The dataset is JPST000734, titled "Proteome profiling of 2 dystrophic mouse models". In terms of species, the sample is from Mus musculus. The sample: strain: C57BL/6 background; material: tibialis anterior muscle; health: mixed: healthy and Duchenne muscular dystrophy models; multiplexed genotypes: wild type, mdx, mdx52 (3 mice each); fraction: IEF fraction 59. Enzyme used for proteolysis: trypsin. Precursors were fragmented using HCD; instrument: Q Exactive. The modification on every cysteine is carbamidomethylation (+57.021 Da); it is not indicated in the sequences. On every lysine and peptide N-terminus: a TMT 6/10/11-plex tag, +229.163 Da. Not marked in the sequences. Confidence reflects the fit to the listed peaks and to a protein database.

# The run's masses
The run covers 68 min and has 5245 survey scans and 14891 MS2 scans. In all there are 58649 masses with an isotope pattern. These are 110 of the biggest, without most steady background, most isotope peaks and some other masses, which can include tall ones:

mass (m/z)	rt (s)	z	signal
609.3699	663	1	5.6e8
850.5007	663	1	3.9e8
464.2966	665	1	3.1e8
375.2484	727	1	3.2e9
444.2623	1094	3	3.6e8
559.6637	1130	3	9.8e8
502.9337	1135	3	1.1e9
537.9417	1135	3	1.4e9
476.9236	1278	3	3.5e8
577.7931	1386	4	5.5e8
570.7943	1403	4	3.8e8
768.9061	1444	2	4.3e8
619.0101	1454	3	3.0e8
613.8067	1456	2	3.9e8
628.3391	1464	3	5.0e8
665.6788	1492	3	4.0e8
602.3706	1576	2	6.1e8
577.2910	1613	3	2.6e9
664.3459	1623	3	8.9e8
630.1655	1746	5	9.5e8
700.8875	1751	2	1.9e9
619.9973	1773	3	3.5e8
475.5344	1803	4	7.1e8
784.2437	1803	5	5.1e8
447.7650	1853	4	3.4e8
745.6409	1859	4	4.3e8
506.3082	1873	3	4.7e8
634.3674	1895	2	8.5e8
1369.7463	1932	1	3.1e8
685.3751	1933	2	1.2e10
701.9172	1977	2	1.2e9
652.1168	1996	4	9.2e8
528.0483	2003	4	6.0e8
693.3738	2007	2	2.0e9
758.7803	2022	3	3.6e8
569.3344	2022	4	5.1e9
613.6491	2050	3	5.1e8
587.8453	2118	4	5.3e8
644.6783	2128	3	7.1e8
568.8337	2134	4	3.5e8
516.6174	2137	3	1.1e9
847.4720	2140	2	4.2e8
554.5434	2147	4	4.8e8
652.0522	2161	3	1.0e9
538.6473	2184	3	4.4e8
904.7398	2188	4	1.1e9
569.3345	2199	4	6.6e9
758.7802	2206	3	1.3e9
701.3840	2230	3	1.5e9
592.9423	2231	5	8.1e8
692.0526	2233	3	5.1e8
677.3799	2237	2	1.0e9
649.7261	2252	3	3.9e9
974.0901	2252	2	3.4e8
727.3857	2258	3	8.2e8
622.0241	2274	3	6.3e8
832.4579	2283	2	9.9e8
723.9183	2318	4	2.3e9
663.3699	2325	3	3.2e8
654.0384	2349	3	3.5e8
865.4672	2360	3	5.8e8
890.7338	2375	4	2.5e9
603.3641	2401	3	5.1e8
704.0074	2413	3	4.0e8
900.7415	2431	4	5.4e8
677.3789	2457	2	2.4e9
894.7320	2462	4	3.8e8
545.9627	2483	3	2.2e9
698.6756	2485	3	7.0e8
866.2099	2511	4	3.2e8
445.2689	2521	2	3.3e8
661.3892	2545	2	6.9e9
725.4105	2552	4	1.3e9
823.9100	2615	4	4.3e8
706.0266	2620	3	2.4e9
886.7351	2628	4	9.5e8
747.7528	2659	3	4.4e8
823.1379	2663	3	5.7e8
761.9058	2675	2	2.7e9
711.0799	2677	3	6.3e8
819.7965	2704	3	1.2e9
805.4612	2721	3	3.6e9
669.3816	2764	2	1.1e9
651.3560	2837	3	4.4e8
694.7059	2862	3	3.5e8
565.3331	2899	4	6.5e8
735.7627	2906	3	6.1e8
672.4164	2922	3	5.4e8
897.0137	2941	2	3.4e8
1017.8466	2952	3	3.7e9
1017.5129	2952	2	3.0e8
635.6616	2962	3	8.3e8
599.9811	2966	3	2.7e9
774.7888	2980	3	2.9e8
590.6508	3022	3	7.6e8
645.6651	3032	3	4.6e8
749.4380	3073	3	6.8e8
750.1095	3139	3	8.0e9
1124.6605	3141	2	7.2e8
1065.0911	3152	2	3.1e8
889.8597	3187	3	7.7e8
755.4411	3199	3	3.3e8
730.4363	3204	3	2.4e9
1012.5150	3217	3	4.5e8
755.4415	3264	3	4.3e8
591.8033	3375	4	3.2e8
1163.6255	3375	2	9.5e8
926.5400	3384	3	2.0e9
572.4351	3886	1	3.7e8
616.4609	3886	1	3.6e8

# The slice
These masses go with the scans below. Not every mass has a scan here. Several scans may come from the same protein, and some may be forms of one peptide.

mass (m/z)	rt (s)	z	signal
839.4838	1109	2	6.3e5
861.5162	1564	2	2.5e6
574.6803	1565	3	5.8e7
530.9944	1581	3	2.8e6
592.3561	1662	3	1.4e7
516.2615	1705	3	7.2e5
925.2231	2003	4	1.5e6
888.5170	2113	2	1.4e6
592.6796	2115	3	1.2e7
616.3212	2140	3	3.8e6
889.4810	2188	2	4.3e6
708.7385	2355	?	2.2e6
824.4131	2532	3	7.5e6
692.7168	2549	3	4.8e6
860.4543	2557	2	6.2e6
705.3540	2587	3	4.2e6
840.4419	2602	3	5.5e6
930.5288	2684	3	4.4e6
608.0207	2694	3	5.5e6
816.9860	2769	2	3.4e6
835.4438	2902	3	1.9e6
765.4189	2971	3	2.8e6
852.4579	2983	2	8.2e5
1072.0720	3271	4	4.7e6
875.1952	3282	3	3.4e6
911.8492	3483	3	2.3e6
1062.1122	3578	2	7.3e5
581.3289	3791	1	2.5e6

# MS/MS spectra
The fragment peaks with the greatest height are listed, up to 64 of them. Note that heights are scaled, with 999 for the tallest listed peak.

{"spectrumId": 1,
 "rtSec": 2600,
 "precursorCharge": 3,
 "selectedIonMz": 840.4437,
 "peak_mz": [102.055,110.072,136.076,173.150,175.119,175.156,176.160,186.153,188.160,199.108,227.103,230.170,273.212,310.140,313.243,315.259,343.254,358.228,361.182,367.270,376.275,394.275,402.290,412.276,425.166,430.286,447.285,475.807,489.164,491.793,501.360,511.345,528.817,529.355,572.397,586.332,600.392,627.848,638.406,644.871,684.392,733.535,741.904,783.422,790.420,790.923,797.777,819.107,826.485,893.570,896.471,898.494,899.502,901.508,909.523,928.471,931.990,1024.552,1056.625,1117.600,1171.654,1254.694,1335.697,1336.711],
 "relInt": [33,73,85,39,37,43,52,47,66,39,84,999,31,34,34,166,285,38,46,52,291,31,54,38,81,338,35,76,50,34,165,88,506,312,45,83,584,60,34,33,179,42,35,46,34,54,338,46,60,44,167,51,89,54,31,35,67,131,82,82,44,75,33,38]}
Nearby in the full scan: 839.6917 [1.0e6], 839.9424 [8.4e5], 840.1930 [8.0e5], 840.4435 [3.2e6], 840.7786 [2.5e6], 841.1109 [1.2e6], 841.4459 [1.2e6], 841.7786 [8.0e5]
ID: LSVAPEM(ox)DIM(ox)DYCKK
Assignment confidence: confident
Matched peaks: imm E at 102.055, imm Y at 136.076, internal-PE-28 at 199.108, internal-PE at 227.103, cleaved tag at 230.170, a1 at 315.259, b1 at 343.254, y2^2 at 367.270, y1 at 376.275, a2 at 402.290, b2-18 at 412.276, b2 at 430.286, y3^2 at 447.285, internal-PEM(ox)D at 489.164, a3 at 501.360, b3-18 at 511.345, y4^2 at 528.817, b3 at 529.355, a4 at 572.397, y5^2 at 586.332, b4 at 600.392, y2 at 733.535, p-64^3 at 819.107, b6 at 826.485, y3 at 893.570, b7-64 at 909.523, b8-64 at 1024.552, y4 at 1056.625, y5 at 1171.654, y6-64 at 1254.694

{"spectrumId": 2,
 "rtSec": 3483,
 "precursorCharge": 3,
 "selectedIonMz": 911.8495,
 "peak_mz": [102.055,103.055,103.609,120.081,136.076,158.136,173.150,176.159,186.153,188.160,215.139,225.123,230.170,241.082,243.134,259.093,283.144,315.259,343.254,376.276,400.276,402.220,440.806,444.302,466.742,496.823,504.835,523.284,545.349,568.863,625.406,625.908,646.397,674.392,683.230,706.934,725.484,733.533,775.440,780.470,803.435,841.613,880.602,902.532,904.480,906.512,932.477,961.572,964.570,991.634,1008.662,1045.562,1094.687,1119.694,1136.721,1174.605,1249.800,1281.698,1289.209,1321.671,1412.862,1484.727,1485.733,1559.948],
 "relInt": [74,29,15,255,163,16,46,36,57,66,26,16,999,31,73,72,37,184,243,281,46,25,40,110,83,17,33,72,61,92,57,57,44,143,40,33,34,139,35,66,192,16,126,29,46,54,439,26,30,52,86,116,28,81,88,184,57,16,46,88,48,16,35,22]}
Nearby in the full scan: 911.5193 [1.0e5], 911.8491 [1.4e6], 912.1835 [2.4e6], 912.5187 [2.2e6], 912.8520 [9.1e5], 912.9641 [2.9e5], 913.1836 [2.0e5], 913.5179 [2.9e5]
ID: ITTEEEIEFYIQQFKK
Assignment confidence: confident
Matched peaks: imm E at 102.055, imm F at 120.081, imm Y at 136.076, internal-EI-28 at 215.139, internal-EI-18 at 225.123, cleaved tag at 230.170, internal-EE-18 at 241.082, internal-EI at 243.134, internal-EE at 259.093, a1 at 315.259, b1 at 343.254, y1 at 376.276, y3^2 at 440.806, b2 at 444.302, y4^2 at 504.835, b3 at 545.349, y5^2 at 568.863, y6^2 at 625.406, y6^2 iso1 at 625.908, a4 at 646.397, b4 at 674.392, y7^2 at 706.934, y2 at 733.533, a5 at 775.440, y8^2 at 780.470, b5 at 803.435, y3 at 880.602, a6 at 904.480, b6 at 932.477, y4-17 at 991.634, y4 at 1008.662, b7 at 1045.562, y5-17 at 1119.694, y5 at 1136.721, b8 at 1174.605, y6 at 1249.800, b9 at 1321.671, y7 at 1412.862, b10 at 1484.727, y8 at 1559.948

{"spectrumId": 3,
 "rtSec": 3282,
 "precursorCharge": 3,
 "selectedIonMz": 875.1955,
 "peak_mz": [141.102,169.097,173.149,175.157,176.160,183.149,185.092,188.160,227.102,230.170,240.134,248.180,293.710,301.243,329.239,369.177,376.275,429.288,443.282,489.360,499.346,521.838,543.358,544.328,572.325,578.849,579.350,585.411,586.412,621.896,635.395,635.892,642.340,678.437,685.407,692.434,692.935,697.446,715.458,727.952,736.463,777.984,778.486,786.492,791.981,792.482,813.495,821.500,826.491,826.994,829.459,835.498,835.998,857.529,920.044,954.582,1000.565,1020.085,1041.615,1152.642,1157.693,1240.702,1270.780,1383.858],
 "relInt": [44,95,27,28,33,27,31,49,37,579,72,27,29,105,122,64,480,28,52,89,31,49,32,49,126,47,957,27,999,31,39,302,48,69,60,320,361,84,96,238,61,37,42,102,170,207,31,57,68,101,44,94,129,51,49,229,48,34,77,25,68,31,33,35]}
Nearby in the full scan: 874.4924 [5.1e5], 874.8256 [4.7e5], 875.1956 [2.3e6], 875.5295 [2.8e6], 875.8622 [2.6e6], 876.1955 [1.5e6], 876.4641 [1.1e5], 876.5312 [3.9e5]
ID: VNEIKDILAQSPAAEPLK
Assignment confidence: confident
Matched peaks: internal-PA-28 at 141.102, internal-PA at 169.097, internal-SP at 185.092, internal-EP at 227.102, cleaved tag at 230.170, internal-PAA at 240.134, y3^2 at 293.710, a1 at 301.243, b1 at 329.239, internal-PAAE at 369.177, y1 at 376.275, b2 at 443.282, y2 at 489.360, b5^2 at 521.838, a3 at 544.328, b3 at 572.325, b6^2 at 579.350, y3 at 586.412, b7^2 at 635.892, b4 at 685.407, b8^2 at 692.434, b8^2 iso1 at 692.935, y4-18 at 697.446, y4 at 715.458, b9^2 at 727.952, y5 at 786.492, b10^2 at 791.981, b10^2 iso1 at 792.482, b11-18^2 at 826.491, b11-18^2 iso1 at 826.994, b11^2 at 835.498, b11^2 iso1 at 835.998, y6 at 857.529, y7 at 954.582, y8 at 1041.615, y9-17 at 1152.642, b6 at 1157.693, y10 at 1240.702, b7 at 1270.780, b8 at 1383.858

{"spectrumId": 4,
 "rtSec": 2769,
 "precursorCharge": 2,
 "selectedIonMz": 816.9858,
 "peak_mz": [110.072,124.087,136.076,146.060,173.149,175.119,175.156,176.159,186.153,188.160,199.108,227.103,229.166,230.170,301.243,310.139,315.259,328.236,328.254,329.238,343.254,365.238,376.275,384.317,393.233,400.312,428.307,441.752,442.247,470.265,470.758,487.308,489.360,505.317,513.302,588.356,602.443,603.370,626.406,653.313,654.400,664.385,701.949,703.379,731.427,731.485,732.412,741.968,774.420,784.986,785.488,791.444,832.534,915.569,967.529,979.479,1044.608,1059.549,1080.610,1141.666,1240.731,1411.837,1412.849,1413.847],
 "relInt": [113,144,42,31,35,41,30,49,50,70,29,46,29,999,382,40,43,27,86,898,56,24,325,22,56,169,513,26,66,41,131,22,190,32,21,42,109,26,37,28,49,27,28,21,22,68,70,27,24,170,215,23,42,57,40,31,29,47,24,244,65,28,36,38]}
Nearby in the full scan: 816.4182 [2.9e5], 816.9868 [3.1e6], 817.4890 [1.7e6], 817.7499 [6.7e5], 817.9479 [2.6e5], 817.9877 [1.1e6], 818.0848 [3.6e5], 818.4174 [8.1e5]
ID: VVPEM(ox)TEILK
Assignment confidence: confident
Matched peaks: internal-PE-28 at 199.108, internal-PE at 227.103, cleaved tag at 230.170, a1 at 301.243, b1 at 329.238, y1 at 376.275, a2 at 400.312, b2 at 428.307, y2 at 489.360, y3 at 602.443, a4 at 626.406, b4 at 654.400, y4 at 731.485, p-64^2 at 784.986, p-64^2 iso1 at 785.488, y5 at 832.534, y6-64 at 915.569, b7-64 at 967.529, y7-64 at 1044.608, b8-64 at 1080.610, y8-64 at 1141.666, y9-64 at 1240.731

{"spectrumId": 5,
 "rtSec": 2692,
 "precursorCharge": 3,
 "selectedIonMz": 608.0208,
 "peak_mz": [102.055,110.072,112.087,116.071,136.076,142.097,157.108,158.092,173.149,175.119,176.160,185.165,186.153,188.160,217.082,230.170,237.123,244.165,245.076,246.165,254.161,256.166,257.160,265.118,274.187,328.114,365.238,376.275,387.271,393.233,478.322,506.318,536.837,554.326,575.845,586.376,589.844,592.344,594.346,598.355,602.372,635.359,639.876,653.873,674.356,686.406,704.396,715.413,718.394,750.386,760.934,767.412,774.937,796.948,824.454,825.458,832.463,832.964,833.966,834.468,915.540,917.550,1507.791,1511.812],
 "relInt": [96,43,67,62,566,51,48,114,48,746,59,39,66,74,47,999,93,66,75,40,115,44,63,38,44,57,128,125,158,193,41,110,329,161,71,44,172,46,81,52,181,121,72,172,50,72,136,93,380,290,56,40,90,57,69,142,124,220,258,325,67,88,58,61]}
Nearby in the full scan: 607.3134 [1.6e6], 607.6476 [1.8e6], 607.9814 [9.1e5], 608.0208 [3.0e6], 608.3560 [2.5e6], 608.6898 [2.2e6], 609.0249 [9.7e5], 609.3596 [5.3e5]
ID: YLEDKAQELVR
Assignment confidence: confident
Matched peaks: imm E at 102.055, imm R-17 at 112.087, imm Y at 136.076, y1-18 at 157.108, y1-17 at 158.092, y1 at 175.119, internal-ED-28 at 217.082, cleaved tag at 230.170, internal-ED at 245.076, y2-17 at 257.160, y2 at 274.187, a1 at 365.238, y3 at 387.271, b1 at 393.233, a2 at 478.322, b2 at 506.318, y7^2 at 536.837, b5^2 at 554.326, b6^2 at 589.844, y8^2 at 594.346, b3 at 635.359, b7^2 at 653.873, internal-KAQE at 686.406, y6 at 715.413, b8^2 at 718.394, b4 at 750.386, b9^2 at 774.937

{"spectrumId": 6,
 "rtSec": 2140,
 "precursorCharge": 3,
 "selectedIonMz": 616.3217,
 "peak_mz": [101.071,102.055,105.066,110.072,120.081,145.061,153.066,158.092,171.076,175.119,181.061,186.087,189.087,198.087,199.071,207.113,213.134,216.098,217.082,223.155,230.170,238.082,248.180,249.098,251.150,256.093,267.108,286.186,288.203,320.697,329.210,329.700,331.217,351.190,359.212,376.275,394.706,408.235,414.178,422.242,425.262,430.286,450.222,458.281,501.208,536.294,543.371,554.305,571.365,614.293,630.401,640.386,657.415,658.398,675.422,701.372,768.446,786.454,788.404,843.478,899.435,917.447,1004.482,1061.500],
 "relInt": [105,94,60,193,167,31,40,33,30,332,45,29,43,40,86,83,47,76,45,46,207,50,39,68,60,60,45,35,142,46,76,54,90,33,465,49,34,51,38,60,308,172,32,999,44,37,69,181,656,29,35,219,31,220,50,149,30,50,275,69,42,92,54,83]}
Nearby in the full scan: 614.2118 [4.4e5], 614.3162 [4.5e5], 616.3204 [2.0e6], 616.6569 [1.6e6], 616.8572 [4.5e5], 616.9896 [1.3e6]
ID: EVLSQGSESFEHIR
Assignment confidence: confident
Matched peaks: imm Q at 101.071, imm E at 102.055, imm H at 110.072, imm F at 120.081, internal-GS at 145.061, y1-17 at 158.092, y1 at 175.119, internal-QG at 186.087, internal-SE-28 at 189.087, internal-SQ-18 at 198.087, internal-SE-18 at 199.071, y3^2 at 213.134, internal-SQ at 216.098, internal-SE at 217.082, internal-HI-28 at 223.155, cleaved tag at 230.170, internal-EH-18 at 249.098, internal-HI at 251.150, internal-EH at 267.108, y2 at 288.203, a1 at 331.217, y5^2 at 351.190, b1 at 359.212, y6^2 at 394.706, y3-17 at 408.235, internal-FEH at 414.178, y3 at 425.262, a2 at 430.286, y7-18^2 at 450.222, b2 at 458.281, internal-SFEH at 501.208, y4-18 at 536.294, a3 at 543.371, y4 at 554.305, b3 at 571.365, a4 at 630.401, b4-18 at 640.386, b4 at 658.398, y5 at 701.372, b5-18 at 768.446, b5 at 786.454, y6 at 788.404, b6 at 843.478, y7-18 at 899.435, y7 at 917.447, y8 at 1004.482, y9 at 1061.500

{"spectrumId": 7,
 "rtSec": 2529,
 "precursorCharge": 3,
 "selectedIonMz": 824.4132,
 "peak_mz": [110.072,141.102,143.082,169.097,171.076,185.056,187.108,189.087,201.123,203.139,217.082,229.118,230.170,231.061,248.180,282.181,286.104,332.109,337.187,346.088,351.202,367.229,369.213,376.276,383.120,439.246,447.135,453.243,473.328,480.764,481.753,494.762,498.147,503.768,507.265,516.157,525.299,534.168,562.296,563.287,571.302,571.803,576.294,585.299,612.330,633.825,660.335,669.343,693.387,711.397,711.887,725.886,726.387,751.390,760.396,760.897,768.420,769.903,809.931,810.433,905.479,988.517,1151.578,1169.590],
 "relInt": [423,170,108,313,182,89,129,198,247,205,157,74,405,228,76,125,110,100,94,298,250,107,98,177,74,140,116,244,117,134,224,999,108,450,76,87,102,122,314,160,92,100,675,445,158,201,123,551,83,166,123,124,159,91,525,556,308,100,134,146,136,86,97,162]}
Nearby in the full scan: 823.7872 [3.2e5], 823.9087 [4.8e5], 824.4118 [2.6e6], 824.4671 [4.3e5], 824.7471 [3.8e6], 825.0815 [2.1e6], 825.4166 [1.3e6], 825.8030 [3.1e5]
ID: HSASVGHTYPAISVVSTDDDLA
Assignment confidence: confident
Matched peaks: imm H at 110.072, internal-PA-28 at 141.102, internal-PA at 169.097, internal-ST-18 at 171.076, internal-SV at 187.108, internal-ST at 189.087, internal-IS at 201.123, y2 at 203.139, internal-TD at 217.082, internal-DL at 229.118, cleaved tag at 230.170, internal-DD at 231.061, internal-PAI at 282.181, internal-TDD at 332.109, internal-DDD at 346.088, b1 at 367.229, internal-PAIS at 369.213, internal-TDDD at 447.135, b7^2 at 453.243, b8-18^2 at 494.762, b8^2 at 503.768, b3 at 525.299, b9-18^2 at 576.294, b9^2 at 585.299, b4 at 612.330, b10^2 at 633.825, b11-18^2 at 660.335, b11^2 at 669.343, b5-18 at 693.387, b5 at 711.397, b12^2 at 725.886, b12^2 iso1 at 726.387, b13-18^2 at 760.396, b13-18^2 iso1 at 760.897, b6 at 768.420, b14-18^2 at 809.931, b14-18^2 iso1 at 810.433, b7 at 905.479, b8-18 at 988.517, b9-18 at 1151.578, b9 at 1169.590

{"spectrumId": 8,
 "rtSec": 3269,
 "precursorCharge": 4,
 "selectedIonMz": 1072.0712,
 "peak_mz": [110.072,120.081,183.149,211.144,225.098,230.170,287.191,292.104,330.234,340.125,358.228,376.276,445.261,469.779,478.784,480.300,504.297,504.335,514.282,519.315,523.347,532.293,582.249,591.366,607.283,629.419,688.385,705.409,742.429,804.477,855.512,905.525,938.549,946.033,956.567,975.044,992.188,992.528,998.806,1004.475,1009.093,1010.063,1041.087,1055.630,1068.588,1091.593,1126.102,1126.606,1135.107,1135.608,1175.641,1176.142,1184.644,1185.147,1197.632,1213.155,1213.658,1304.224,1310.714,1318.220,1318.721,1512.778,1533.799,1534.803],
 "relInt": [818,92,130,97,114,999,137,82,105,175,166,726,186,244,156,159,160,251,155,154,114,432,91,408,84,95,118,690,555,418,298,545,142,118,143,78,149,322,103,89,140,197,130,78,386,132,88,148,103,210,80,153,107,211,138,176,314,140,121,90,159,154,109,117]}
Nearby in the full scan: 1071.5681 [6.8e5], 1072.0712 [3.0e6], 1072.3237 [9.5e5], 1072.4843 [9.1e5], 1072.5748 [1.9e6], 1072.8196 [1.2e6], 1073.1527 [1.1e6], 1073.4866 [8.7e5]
ID: GASSPLITVFTDDKGAYSVGPLHSDLEYTVNSQK selected as M+1
Assignment confidence: confident
Matched peaks: imm H at 110.072, imm F at 120.081, internal-PL-28 at 183.149, internal-PL at 211.144, internal-HS at 225.098, cleaved tag at 230.170, b1 at 287.191, a2 at 330.234, internal-HSD at 340.125, b2 at 358.228, y1 at 376.276, b3 at 445.261, a4 at 504.297, y2 at 504.335, b4-18 at 514.282, b4 at 532.293, y3 at 591.366, y4-17 at 688.385, y4 at 705.409, b6 at 742.429, y5 at 804.477, b7 at 855.512, y6 at 905.525, b8-18 at 938.549, b14^2 at 946.033, b8 at 956.567, b25^3 at 992.188, b25^3 iso1 at 992.528, b16^2 at 1010.063, b9 at 1055.630, y7 at 1068.588, b17^2 at 1091.593, b18-18^2 at 1126.102, b18-18^2 iso1 at 1126.606, b18^2 at 1135.107, b18^2 iso1 at 1135.608, b19-18^2 at 1175.641, b19-18^2 iso1 at 1176.142, b19^2 at 1184.644, b19^2 iso1 at 1185.147, y8 at 1197.632, b20^2 at 1213.155, b20^2 iso1 at 1213.658, y9 at 1310.714, b22^2 at 1318.220, b22^2 iso1 at 1318.721, y11 at 1512.778, b13 at 1533.799, b13 iso1 at 1534.803

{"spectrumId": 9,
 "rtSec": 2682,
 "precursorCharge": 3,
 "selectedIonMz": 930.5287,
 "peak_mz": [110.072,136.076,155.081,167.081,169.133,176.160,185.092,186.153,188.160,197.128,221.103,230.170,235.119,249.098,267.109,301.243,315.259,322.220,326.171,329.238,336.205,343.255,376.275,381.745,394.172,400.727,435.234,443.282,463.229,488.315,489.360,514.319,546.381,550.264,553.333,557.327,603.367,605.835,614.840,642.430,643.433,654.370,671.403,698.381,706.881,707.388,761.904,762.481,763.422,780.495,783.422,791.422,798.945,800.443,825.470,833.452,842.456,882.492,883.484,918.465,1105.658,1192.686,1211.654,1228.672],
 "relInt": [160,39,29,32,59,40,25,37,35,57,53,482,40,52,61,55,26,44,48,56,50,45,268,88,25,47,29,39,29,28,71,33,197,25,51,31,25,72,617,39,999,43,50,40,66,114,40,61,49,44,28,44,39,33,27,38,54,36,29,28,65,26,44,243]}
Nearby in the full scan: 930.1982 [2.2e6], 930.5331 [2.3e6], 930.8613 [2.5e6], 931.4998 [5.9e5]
ID: LGRDEVLTDPSLASPVEHPGLK selected as M+1
Assignment confidence: confident
Matched peaks: imm H at 110.072, internal-PG at 155.081, internal-PS-18 at 167.081, internal-PV-28 at 169.133, internal-PS at 185.092, internal-PV at 197.128, cleaved tag at 230.170, internal-HP at 235.119, internal-EH-18 at 249.098, internal-EH at 267.109, a1 at 315.259, y4^2 at 322.220, internal-PVE at 326.171, b4^2 at 336.205, b1 at 343.255, y1 at 376.275, b5^2 at 400.727, internal-PVEH at 463.229, y2 at 489.360, y3 at 546.381, y8^2 at 553.333, b8^2 at 557.327, b9-18^2 at 605.835, b9^2 at 614.840, y4 at 643.433, b4-17 at 654.370, b4 at 671.403, b11^2 at 706.881, b11^2 iso1 at 707.388, b12^2 at 763.422, y5 at 780.495, b5-17 at 783.422, b13^2 at 798.945, b5 at 800.443, b14-18^2 at 833.452, b14^2 at 842.456, b6-17 at 882.492, y8 at 1105.658, y9 at 1192.686, b9-17 at 1211.654, b9 at 1228.672

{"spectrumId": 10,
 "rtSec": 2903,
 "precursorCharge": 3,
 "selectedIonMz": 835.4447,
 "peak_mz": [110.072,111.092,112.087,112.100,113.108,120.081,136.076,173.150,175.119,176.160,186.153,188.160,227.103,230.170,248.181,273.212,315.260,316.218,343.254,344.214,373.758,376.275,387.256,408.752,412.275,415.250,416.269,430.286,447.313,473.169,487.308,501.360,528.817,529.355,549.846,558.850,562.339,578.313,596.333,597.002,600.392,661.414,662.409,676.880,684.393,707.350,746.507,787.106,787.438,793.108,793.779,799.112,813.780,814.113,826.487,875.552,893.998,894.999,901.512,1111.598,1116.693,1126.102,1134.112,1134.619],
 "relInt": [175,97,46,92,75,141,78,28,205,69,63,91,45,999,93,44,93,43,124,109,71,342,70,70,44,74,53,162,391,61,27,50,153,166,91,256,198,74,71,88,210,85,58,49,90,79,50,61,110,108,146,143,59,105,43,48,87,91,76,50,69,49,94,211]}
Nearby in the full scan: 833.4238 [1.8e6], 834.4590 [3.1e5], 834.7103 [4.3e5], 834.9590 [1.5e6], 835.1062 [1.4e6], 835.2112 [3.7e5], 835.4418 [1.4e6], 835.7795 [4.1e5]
ID: LSVAPEM(ox)DIMDYCKK selected as M+1
Assignment confidence: tentative
Alternative assignments: LSVAPEMDIM(ox)DYCKK selected as M+1 (tentative)
The fragments leave the site open.
Matched peaks for the first candidate: imm Y at 136.076, cleaved tag at 230.170, a1 at 315.260, b1 at 343.254, y1 at 376.275, b2-18 at 412.275, b2 at 430.286, a3 at 501.360, y4^2 at 528.817, b3 at 529.355, b4 at 600.392, p-64^3 at 813.780, p-64^3 iso1 at 814.113, b6 at 826.487, y3-18 at 875.552

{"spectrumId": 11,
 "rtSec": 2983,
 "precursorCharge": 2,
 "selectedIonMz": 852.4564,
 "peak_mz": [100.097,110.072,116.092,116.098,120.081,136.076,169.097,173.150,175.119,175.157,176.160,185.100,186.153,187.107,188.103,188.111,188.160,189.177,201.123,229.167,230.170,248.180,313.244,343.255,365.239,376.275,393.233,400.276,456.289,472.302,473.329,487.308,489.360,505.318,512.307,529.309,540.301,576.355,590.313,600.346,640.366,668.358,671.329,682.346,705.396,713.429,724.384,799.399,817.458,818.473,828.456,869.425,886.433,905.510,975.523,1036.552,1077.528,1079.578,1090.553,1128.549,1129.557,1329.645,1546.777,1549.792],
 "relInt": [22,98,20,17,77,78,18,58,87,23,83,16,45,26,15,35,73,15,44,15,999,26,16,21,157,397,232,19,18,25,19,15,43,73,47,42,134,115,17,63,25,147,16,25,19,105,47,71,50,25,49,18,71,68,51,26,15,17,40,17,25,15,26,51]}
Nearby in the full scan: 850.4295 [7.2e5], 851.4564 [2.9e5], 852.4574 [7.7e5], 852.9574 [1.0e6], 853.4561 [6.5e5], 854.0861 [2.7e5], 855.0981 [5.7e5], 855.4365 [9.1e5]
ID: YFQMSLEAEK
Assignment confidence: confident
Matched peaks: imm F at 120.081, imm Y at 136.076, internal-SL at 201.123, cleaved tag at 230.170, a1 at 365.239, y1 at 376.275, b1 at 393.233, y2-18 at 487.308, y2 at 505.318, a2 at 512.307, b2 at 540.301, y3 at 576.355, a3 at 640.366, b3 at 668.358, y4 at 705.396, b4 at 799.399, y5 at 818.473, b5 at 886.433, y6 at 905.510, y7 at 1036.552, b7 at 1128.549

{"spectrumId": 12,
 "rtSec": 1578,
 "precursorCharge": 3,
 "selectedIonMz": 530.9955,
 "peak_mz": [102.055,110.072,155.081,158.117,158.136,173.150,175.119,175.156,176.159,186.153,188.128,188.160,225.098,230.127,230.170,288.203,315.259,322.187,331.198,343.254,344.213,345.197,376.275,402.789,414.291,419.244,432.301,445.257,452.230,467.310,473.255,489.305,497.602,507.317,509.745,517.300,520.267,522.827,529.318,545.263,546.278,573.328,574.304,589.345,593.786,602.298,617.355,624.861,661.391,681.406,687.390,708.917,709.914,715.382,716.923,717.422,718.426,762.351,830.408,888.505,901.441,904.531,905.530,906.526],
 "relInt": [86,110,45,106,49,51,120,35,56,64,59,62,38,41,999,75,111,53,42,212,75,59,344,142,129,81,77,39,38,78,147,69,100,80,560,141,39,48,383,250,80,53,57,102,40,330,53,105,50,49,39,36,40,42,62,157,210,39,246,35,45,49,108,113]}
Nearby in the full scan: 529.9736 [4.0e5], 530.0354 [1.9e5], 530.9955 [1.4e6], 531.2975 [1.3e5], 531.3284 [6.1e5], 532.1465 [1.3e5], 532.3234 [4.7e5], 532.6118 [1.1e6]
ID: IADEEAKK
Assignment confidence: confident
Matched peaks: imm E at 102.055, cleaved tag at 230.170, a1 at 315.259, b1 at 343.254, y1 at 376.275, y3^2 at 402.789, b2 at 414.291, y4^2 at 467.310, y5-18^2 at 522.827, b3 at 529.318, y6^2 at 589.345, y7^2 at 624.861, internal-EEAK at 687.390

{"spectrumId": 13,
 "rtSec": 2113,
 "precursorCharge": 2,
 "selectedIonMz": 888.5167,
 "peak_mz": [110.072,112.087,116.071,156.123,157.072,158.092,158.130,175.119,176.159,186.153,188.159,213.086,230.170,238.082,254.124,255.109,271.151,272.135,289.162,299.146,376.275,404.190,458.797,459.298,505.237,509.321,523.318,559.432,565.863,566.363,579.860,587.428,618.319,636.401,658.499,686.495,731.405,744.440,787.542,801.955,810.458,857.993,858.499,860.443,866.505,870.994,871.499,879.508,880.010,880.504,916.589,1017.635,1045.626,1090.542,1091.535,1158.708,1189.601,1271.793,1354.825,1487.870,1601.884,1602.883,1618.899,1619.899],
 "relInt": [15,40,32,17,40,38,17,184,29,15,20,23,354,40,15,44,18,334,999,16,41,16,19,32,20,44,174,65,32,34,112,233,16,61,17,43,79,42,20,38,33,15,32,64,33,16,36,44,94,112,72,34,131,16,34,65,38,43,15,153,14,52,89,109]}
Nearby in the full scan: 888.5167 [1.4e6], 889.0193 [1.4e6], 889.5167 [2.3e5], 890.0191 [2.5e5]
ID: KVTEELLTDNR
Assignment confidence: confident
Matched peaks: imm R-17 at 112.087, y1-17 at 158.092, y1 at 175.119, cleaved tag at 230.170, y2-18 at 271.151, y2-17 at 272.135, y2 at 289.162, y3 at 404.190, y4 at 505.237, b5^2 at 523.318, a1 at 559.432, b6^2 at 579.860, b1 at 587.428, y5 at 618.319, b7^2 at 636.401, a2 at 658.499, b2 at 686.495, y6 at 731.405, b9^2 at 744.440, b3 at 787.542, y7 at 860.443, p-18^2 at 879.508, p-17^2 at 880.010, p-17^2 iso1 at 880.504, b4 at 916.589, a5 at 1017.635, b5 at 1045.626, y9 at 1090.542, b6 at 1158.708, y10 at 1189.601, b7 at 1271.793, b8-18 at 1354.825, b9 at 1487.870

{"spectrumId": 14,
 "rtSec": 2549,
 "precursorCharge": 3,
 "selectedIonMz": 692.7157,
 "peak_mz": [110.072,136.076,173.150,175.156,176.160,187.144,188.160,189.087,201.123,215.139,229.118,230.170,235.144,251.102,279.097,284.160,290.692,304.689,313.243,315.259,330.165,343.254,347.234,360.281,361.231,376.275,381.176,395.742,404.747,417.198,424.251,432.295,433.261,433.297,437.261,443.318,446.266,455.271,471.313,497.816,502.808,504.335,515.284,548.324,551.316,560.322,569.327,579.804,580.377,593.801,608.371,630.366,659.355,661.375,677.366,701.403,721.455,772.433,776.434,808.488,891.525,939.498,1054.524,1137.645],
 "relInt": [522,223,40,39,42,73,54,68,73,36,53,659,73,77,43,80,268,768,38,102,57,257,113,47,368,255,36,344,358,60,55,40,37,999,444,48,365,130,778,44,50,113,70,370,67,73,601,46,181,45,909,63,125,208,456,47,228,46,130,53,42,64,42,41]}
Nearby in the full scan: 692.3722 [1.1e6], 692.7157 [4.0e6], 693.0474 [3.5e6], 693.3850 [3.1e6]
ID: IQHLSTIDYVEDGK
Assignment confidence: confident
Matched peaks: imm H at 110.072, imm Y at 136.076, internal-TI-28 at 187.144, internal-ST at 189.087, internal-LS at 201.123, internal-TI at 215.139, internal-ID at 229.118, cleaved tag at 230.170, internal-DY-28 at 251.102, internal-DY at 279.097, b3^2 at 304.689, a1 at 315.259, internal-TID at 330.165, b1 at 343.254, b4^2 at 361.231, y1 at 376.275, b5-18^2 at 395.742, b5^2 at 404.747, internal-STID at 417.198, y2 at 433.297, a2 at 443.318, b6-18^2 at 446.266, b6^2 at 455.271, b2 at 471.313, b7-18^2 at 502.808, y3 at 548.324, b8-18^2 at 560.322, b8^2 at 569.327, a3 at 580.377, b3 at 608.371, y4-18 at 659.355, y4 at 677.366, b4 at 721.455, y5 at 776.434, b5 at 808.488, b6-18 at 891.525, y6 at 939.498, y7 at 1054.524, b8 at 1137.645

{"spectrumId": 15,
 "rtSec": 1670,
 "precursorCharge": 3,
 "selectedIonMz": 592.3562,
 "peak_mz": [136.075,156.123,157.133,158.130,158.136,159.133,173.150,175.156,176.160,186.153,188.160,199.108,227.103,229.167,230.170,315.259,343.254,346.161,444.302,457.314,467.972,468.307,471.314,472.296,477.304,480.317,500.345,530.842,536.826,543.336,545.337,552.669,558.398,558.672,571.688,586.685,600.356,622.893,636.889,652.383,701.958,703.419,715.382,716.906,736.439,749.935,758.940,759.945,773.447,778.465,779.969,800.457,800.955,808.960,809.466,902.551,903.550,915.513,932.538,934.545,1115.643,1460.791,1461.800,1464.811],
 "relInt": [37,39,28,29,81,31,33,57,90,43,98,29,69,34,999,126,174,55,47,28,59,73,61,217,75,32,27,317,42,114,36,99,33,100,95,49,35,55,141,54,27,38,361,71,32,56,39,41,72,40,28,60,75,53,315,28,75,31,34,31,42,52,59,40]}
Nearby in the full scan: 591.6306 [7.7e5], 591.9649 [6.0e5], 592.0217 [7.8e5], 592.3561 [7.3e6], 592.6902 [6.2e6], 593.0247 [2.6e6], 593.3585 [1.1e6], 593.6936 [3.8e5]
ID: LEAGDKKPET
Assignment confidence: confident
Matched peaks: cleaved tag at 230.170, a1 at 315.259, b1 at 343.254, y3 at 346.161, a2 at 444.302, b2 at 472.296, y5^2 at 530.842, b6^2 at 536.826, b3 at 543.336, p-17^3 at 586.685, b4 at 600.356, y8^2 at 652.383, y4 at 703.419, b5 at 715.382, y9^2 at 716.906

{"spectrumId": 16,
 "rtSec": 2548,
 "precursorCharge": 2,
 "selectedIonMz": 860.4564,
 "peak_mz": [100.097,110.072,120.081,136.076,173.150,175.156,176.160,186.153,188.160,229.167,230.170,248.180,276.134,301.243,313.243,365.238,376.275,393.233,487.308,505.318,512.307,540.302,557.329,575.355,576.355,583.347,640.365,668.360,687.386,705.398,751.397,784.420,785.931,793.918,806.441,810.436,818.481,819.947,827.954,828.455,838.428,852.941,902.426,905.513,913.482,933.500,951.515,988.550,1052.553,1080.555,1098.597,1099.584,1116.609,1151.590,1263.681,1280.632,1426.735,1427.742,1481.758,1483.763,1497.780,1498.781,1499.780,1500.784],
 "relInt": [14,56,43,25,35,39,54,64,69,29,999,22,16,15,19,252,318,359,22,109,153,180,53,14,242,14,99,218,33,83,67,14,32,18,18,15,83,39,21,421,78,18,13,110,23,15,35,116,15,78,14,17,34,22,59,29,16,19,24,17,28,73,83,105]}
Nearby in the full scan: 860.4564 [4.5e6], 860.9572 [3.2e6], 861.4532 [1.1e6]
Compared with scan 11, this peptide measures about 16.00 Da heavier. Shared peaks include that scan's b2, b3, y1, y2, y3, y4, y5 and y6. Shifted by that mass: that scan's b5 to 902.426, y7 to 1052.553.
ID: YFQM(ox)SLEAEK
Assignment confidence: confident
Matched peaks: imm F at 120.081, imm Y at 136.076, cleaved tag at 230.170, internal-FQ at 276.134, a1 at 365.238, y1 at 376.275, b1 at 393.233, y2-18 at 487.308, y2 at 505.318, a2 at 512.307, b2 at 540.302, y3 at 576.355, a3 at 640.365, b3 at 668.360, y4-18 at 687.386, y4 at 705.398, b4-64 at 751.397, y5 at 818.481, p-64^2 at 828.455, b5-64 at 838.428, b5 at 902.426, y6 at 905.513, b6-64 at 951.515, y7-64 at 988.550, y7 at 1052.553, b7-64 at 1080.555, y8-64 at 1116.609, b8-64 at 1151.590, y9-64 at 1263.681, b9-64 at 1280.632

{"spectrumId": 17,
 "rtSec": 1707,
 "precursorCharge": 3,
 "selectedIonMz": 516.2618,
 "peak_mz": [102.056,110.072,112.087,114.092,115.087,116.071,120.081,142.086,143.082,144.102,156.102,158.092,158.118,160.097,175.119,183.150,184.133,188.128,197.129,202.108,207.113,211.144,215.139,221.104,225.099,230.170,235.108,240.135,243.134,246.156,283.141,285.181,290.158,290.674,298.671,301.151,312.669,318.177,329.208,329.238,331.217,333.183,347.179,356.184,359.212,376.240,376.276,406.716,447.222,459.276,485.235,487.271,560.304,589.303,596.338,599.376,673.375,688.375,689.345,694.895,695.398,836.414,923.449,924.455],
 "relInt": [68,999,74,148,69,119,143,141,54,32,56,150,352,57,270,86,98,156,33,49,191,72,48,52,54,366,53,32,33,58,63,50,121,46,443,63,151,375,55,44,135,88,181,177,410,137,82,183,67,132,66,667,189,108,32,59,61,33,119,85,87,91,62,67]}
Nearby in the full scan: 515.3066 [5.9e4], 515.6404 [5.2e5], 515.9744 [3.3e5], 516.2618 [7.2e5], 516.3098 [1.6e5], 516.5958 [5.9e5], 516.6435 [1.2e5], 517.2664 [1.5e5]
ID: EQHSFELEE(me)R
Assignment confidence: fairly confident
Matched peaks: imm E at 102.056, imm H at 110.072, imm R-17 at 112.087, imm F at 120.081, y1-17 at 158.092, y1 at 175.119, internal-SF-28 at 207.113, internal-EL-28 at 215.139, internal-HS at 225.099, cleaved tag at 230.170, internal-SF at 235.108, internal-EL at 243.134, y2-17 at 301.151, b3^2 at 312.669, y2 at 318.177, a1 at 331.217, b4-18^2 at 347.179, b4^2 at 356.184, b1 at 359.212, y3 at 447.222, a2 at 459.276, b6-18^2 at 485.235, b2 at 487.271, y4 at 560.304, a3 at 596.338, y5 at 689.345, y6 at 836.414, y7 at 923.449, y7 iso1 at 924.455

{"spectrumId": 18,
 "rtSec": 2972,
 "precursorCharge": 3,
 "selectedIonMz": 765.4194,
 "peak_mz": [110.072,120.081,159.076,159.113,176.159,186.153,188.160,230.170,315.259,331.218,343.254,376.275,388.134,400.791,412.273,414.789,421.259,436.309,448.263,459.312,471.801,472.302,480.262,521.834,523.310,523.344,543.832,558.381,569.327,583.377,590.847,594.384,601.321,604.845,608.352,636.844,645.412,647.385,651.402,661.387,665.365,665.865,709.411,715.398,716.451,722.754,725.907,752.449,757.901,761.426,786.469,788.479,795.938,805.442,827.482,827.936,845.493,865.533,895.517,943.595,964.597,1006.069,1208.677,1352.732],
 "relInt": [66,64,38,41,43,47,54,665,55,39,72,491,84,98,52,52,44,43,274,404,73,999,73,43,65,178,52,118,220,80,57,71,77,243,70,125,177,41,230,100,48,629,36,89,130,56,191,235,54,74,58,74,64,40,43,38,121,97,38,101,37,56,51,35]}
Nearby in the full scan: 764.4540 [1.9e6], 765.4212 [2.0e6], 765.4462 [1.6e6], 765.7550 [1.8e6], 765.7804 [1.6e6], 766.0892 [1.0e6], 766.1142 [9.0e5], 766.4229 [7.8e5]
ID: TIRPM(ox)DIEAIEASVM(ox)K
Assignment confidence: fairly confident
Matched peaks: cleaved tag at 230.170, b1 at 331.218, y1 at 376.275, y2-64 at 459.312, b6^2 at 480.262, y2 at 523.310, y3-64 at 558.381, b3-17 at 583.377, b8^2 at 601.321, b9^2 at 636.844, y4-64 at 645.412, y4 at 709.411, y5-64 at 716.451, b11^2 at 757.901, b13-18^2 at 827.936, y6-64 at 845.493, b6-64 at 895.517, b9-64 at 1208.677

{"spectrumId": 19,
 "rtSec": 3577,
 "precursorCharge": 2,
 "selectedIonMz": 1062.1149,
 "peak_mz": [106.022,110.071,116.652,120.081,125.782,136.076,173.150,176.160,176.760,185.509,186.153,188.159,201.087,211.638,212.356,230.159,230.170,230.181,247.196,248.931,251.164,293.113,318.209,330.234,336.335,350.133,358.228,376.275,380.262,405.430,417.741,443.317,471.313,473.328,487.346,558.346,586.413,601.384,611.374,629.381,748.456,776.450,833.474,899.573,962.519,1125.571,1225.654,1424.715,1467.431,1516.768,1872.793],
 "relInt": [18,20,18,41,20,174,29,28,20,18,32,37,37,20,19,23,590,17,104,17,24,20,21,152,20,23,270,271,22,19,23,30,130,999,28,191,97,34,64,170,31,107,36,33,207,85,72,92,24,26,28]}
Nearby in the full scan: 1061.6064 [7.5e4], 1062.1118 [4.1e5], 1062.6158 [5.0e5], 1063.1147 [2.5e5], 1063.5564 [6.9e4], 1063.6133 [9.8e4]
ID: QLSAFGEYVAEILPK
Assignment confidence: confident
Matched peaks: imm F at 120.081, imm Y at 136.076, internal-AE at 201.087, cleaved tag at 230.170, internal-EY at 293.113, a1 at 330.234, internal-GEY at 350.133, b1 at 358.228, y1 at 376.275, a2 at 443.317, b2 at 471.313, y2 at 473.328, b3 at 558.346, y3 at 586.413, a4 at 601.384, b4-18 at 611.374, b4 at 629.381, a5 at 748.456, b5 at 776.450, b6 at 833.474, y6 at 899.573, b7 at 962.519, b8 at 1125.571, b11 at 1424.715

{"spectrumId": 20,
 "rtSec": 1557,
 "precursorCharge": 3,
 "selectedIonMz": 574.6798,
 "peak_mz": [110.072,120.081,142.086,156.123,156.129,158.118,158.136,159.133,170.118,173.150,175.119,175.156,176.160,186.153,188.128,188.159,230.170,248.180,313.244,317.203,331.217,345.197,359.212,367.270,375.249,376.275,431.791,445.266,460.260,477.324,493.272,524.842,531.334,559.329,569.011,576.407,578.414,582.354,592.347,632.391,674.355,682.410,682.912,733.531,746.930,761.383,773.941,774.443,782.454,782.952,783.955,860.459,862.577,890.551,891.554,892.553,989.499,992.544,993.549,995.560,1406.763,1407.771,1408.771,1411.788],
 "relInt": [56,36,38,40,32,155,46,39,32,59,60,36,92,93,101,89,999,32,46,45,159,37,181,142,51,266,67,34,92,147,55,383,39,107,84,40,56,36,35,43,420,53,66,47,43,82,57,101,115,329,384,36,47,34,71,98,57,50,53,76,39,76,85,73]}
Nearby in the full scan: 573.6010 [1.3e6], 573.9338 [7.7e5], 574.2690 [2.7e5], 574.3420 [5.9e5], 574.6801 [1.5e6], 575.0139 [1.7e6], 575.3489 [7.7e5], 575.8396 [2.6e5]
ID: ETVDSVEKK
Assignment confidence: confident
Matched peaks: cleaved tag at 230.170, a1 at 331.217, b1 at 359.212, y2^2 at 367.270, y1 at 376.275, y3^2 at 431.791, b2 at 460.260, y5^2 at 524.842, a3 at 531.334, b3 at 559.329, y6^2 at 582.354, b4 at 674.355, y8^2 at 682.410, y8^2 iso1 at 682.912, y2 at 733.531, b5 at 761.383, b6 at 860.459, y3 at 862.577, b7 at 989.499

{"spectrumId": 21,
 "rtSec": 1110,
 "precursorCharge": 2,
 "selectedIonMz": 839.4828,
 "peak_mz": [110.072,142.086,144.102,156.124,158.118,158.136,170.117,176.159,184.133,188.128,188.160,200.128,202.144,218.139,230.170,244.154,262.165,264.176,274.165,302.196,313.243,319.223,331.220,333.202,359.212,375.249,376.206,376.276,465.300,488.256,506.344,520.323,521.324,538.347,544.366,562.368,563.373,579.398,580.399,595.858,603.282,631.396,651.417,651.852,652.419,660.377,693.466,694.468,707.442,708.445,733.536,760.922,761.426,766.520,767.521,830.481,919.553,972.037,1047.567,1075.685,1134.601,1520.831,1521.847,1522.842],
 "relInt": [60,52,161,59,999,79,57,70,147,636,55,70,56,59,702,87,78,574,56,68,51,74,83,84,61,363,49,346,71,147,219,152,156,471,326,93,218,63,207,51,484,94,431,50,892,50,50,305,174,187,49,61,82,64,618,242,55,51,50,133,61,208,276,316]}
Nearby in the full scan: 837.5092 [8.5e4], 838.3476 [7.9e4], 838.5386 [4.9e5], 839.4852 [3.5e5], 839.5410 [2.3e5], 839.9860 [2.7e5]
ID: EEDSKSPAK
Assignment confidence: confident
Matched peaks: cleaved tag at 230.170, a1 at 331.220, b1 at 359.212, y1 at 376.276, b2 at 488.256, y6^2 at 538.347, y3 at 544.366, y7^2 at 595.858, b3 at 603.282, y4 at 631.396, b8^2 at 651.852, y8^2 at 660.377, p-18^2 at 830.481, b5 at 1047.567, y6 at 1075.685, b6 at 1134.601

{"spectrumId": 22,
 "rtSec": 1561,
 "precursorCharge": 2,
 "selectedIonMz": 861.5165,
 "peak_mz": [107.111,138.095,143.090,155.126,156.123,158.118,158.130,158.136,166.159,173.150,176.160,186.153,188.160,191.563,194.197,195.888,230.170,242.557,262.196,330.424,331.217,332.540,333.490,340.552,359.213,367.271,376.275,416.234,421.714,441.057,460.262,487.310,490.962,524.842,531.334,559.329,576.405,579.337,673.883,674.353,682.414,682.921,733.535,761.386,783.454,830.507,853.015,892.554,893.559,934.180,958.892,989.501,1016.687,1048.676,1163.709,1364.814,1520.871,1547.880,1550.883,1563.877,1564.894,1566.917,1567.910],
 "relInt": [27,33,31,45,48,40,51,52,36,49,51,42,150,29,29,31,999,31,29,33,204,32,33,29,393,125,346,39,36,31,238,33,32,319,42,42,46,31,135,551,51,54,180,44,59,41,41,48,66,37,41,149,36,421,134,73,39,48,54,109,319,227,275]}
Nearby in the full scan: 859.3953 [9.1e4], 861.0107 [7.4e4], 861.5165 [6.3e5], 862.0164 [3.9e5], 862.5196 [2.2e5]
The same neutral mass as scan 20, at another charge and at about the same time. Recurring here: scan 20's b3, b4, b5, b7, y1, y2, y5^2 and y8^2.
ID: ETVDSVEKK
Assignment confidence: confident
Matched peaks: cleaved tag at 230.170, a1 at 331.217, b1 at 359.213, y1 at 376.275, b2 at 460.262, internal-EK at 487.310, y5^2 at 524.842, a3 at 531.334, b3 at 559.329, b8^2 at 673.883, b4 at 674.353, y8^2 at 682.414, y8^2 iso1 at 682.921, y2 at 733.535, b5 at 761.386, b7 at 989.501, y5 at 1048.676, y6 at 1163.709

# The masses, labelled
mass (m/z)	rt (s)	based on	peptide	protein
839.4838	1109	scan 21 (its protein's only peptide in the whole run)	EEDSKSPAK	Tnks1bp1 (rests on one peptide)
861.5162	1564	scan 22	ETVDSVEKK	Lamb1
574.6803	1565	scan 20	ETVDSVEKK	Lamb1
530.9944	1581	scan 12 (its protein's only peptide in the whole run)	IADEEAKK	Wdr35 (rests on one peptide)
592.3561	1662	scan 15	LEAGDKKPET	Ndufs3
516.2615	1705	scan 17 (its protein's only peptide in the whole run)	EQHSFELEE(me)R	Atl3 (rests on one peptide)
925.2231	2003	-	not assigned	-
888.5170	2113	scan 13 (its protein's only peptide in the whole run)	KVTEELLTDNR	Srp68 (rests on one peptide)
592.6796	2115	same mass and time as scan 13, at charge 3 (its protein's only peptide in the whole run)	KVTEELLTDNR	Srp68 (rests on one peptide)
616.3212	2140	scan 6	EVLSQGSESFEHIR	Cmya5
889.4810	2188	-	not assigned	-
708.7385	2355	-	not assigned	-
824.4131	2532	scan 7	HSASVGHTYPAISVVSTDDDLA	Vldlr
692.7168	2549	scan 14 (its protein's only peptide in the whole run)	IQHLSTIDYVEDGK	Frmd8 (rests on one peptide)
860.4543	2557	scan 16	YFQM(ox)SLEAEK	Lamb1
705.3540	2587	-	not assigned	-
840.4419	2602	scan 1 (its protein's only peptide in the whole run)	LSVAPEM(ox)DIM(ox)DYCKK	Otulin (rests on one peptide)
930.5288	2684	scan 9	LGRDEVLTDPSLASPVEHPGLK selected as M+1	Cmya5
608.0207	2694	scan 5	YLEDKAQELVR	Lamb1
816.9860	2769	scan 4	VVPEM(ox)TEILK	Etfa
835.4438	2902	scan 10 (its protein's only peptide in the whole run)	LSVAPEM(ox)DIMDYCKK selected as M+1 (site uncertain)	Otulin (rests on one peptide)
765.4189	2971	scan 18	TIRPM(ox)DIEAIEASVM(ox)K	Pdhb
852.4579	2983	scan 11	YFQMSLEAEK	Lamb1
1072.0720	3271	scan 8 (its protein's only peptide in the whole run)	GASSPLITVFTDDKGAYSVGPLHSDLEYTVNSQK selected as M+1	Nomo1 (rests on one peptide)
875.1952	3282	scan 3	VNEIKDILAQSPAAEPLK	Lamb1
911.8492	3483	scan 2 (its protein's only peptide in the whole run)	ITTEEEIEFYIQQFKK	Ephx2 (rests on one peptide)
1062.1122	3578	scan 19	QLSAFGEYVAEILPK	Ndufs3
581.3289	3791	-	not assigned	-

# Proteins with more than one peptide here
- Scans 3, 5, 11, 16, 20 and 22: 4 peptides of Laminin subunit beta-1 (Lamb1, P02469). These scans cover residues 1218-1244, 1324-1333 and 1753-1763 of its 1786 residues.
- Scans 6 and 9: 2 peptides of Cardiomyopathy-associated protein 5 (Cmya5, Q70KF4). These scans cover residues 1541-1562 and 3122-3135 of its 3739 residues.
- Scans 15 and 19: 2 peptides of NADH dehydrogenase [ubiquinone] iron-sulfur protein 3, mitochondrial (Ndufs3, Q9DCT2). These scans cover residues 56-70 and 253-262 of its 263 residues.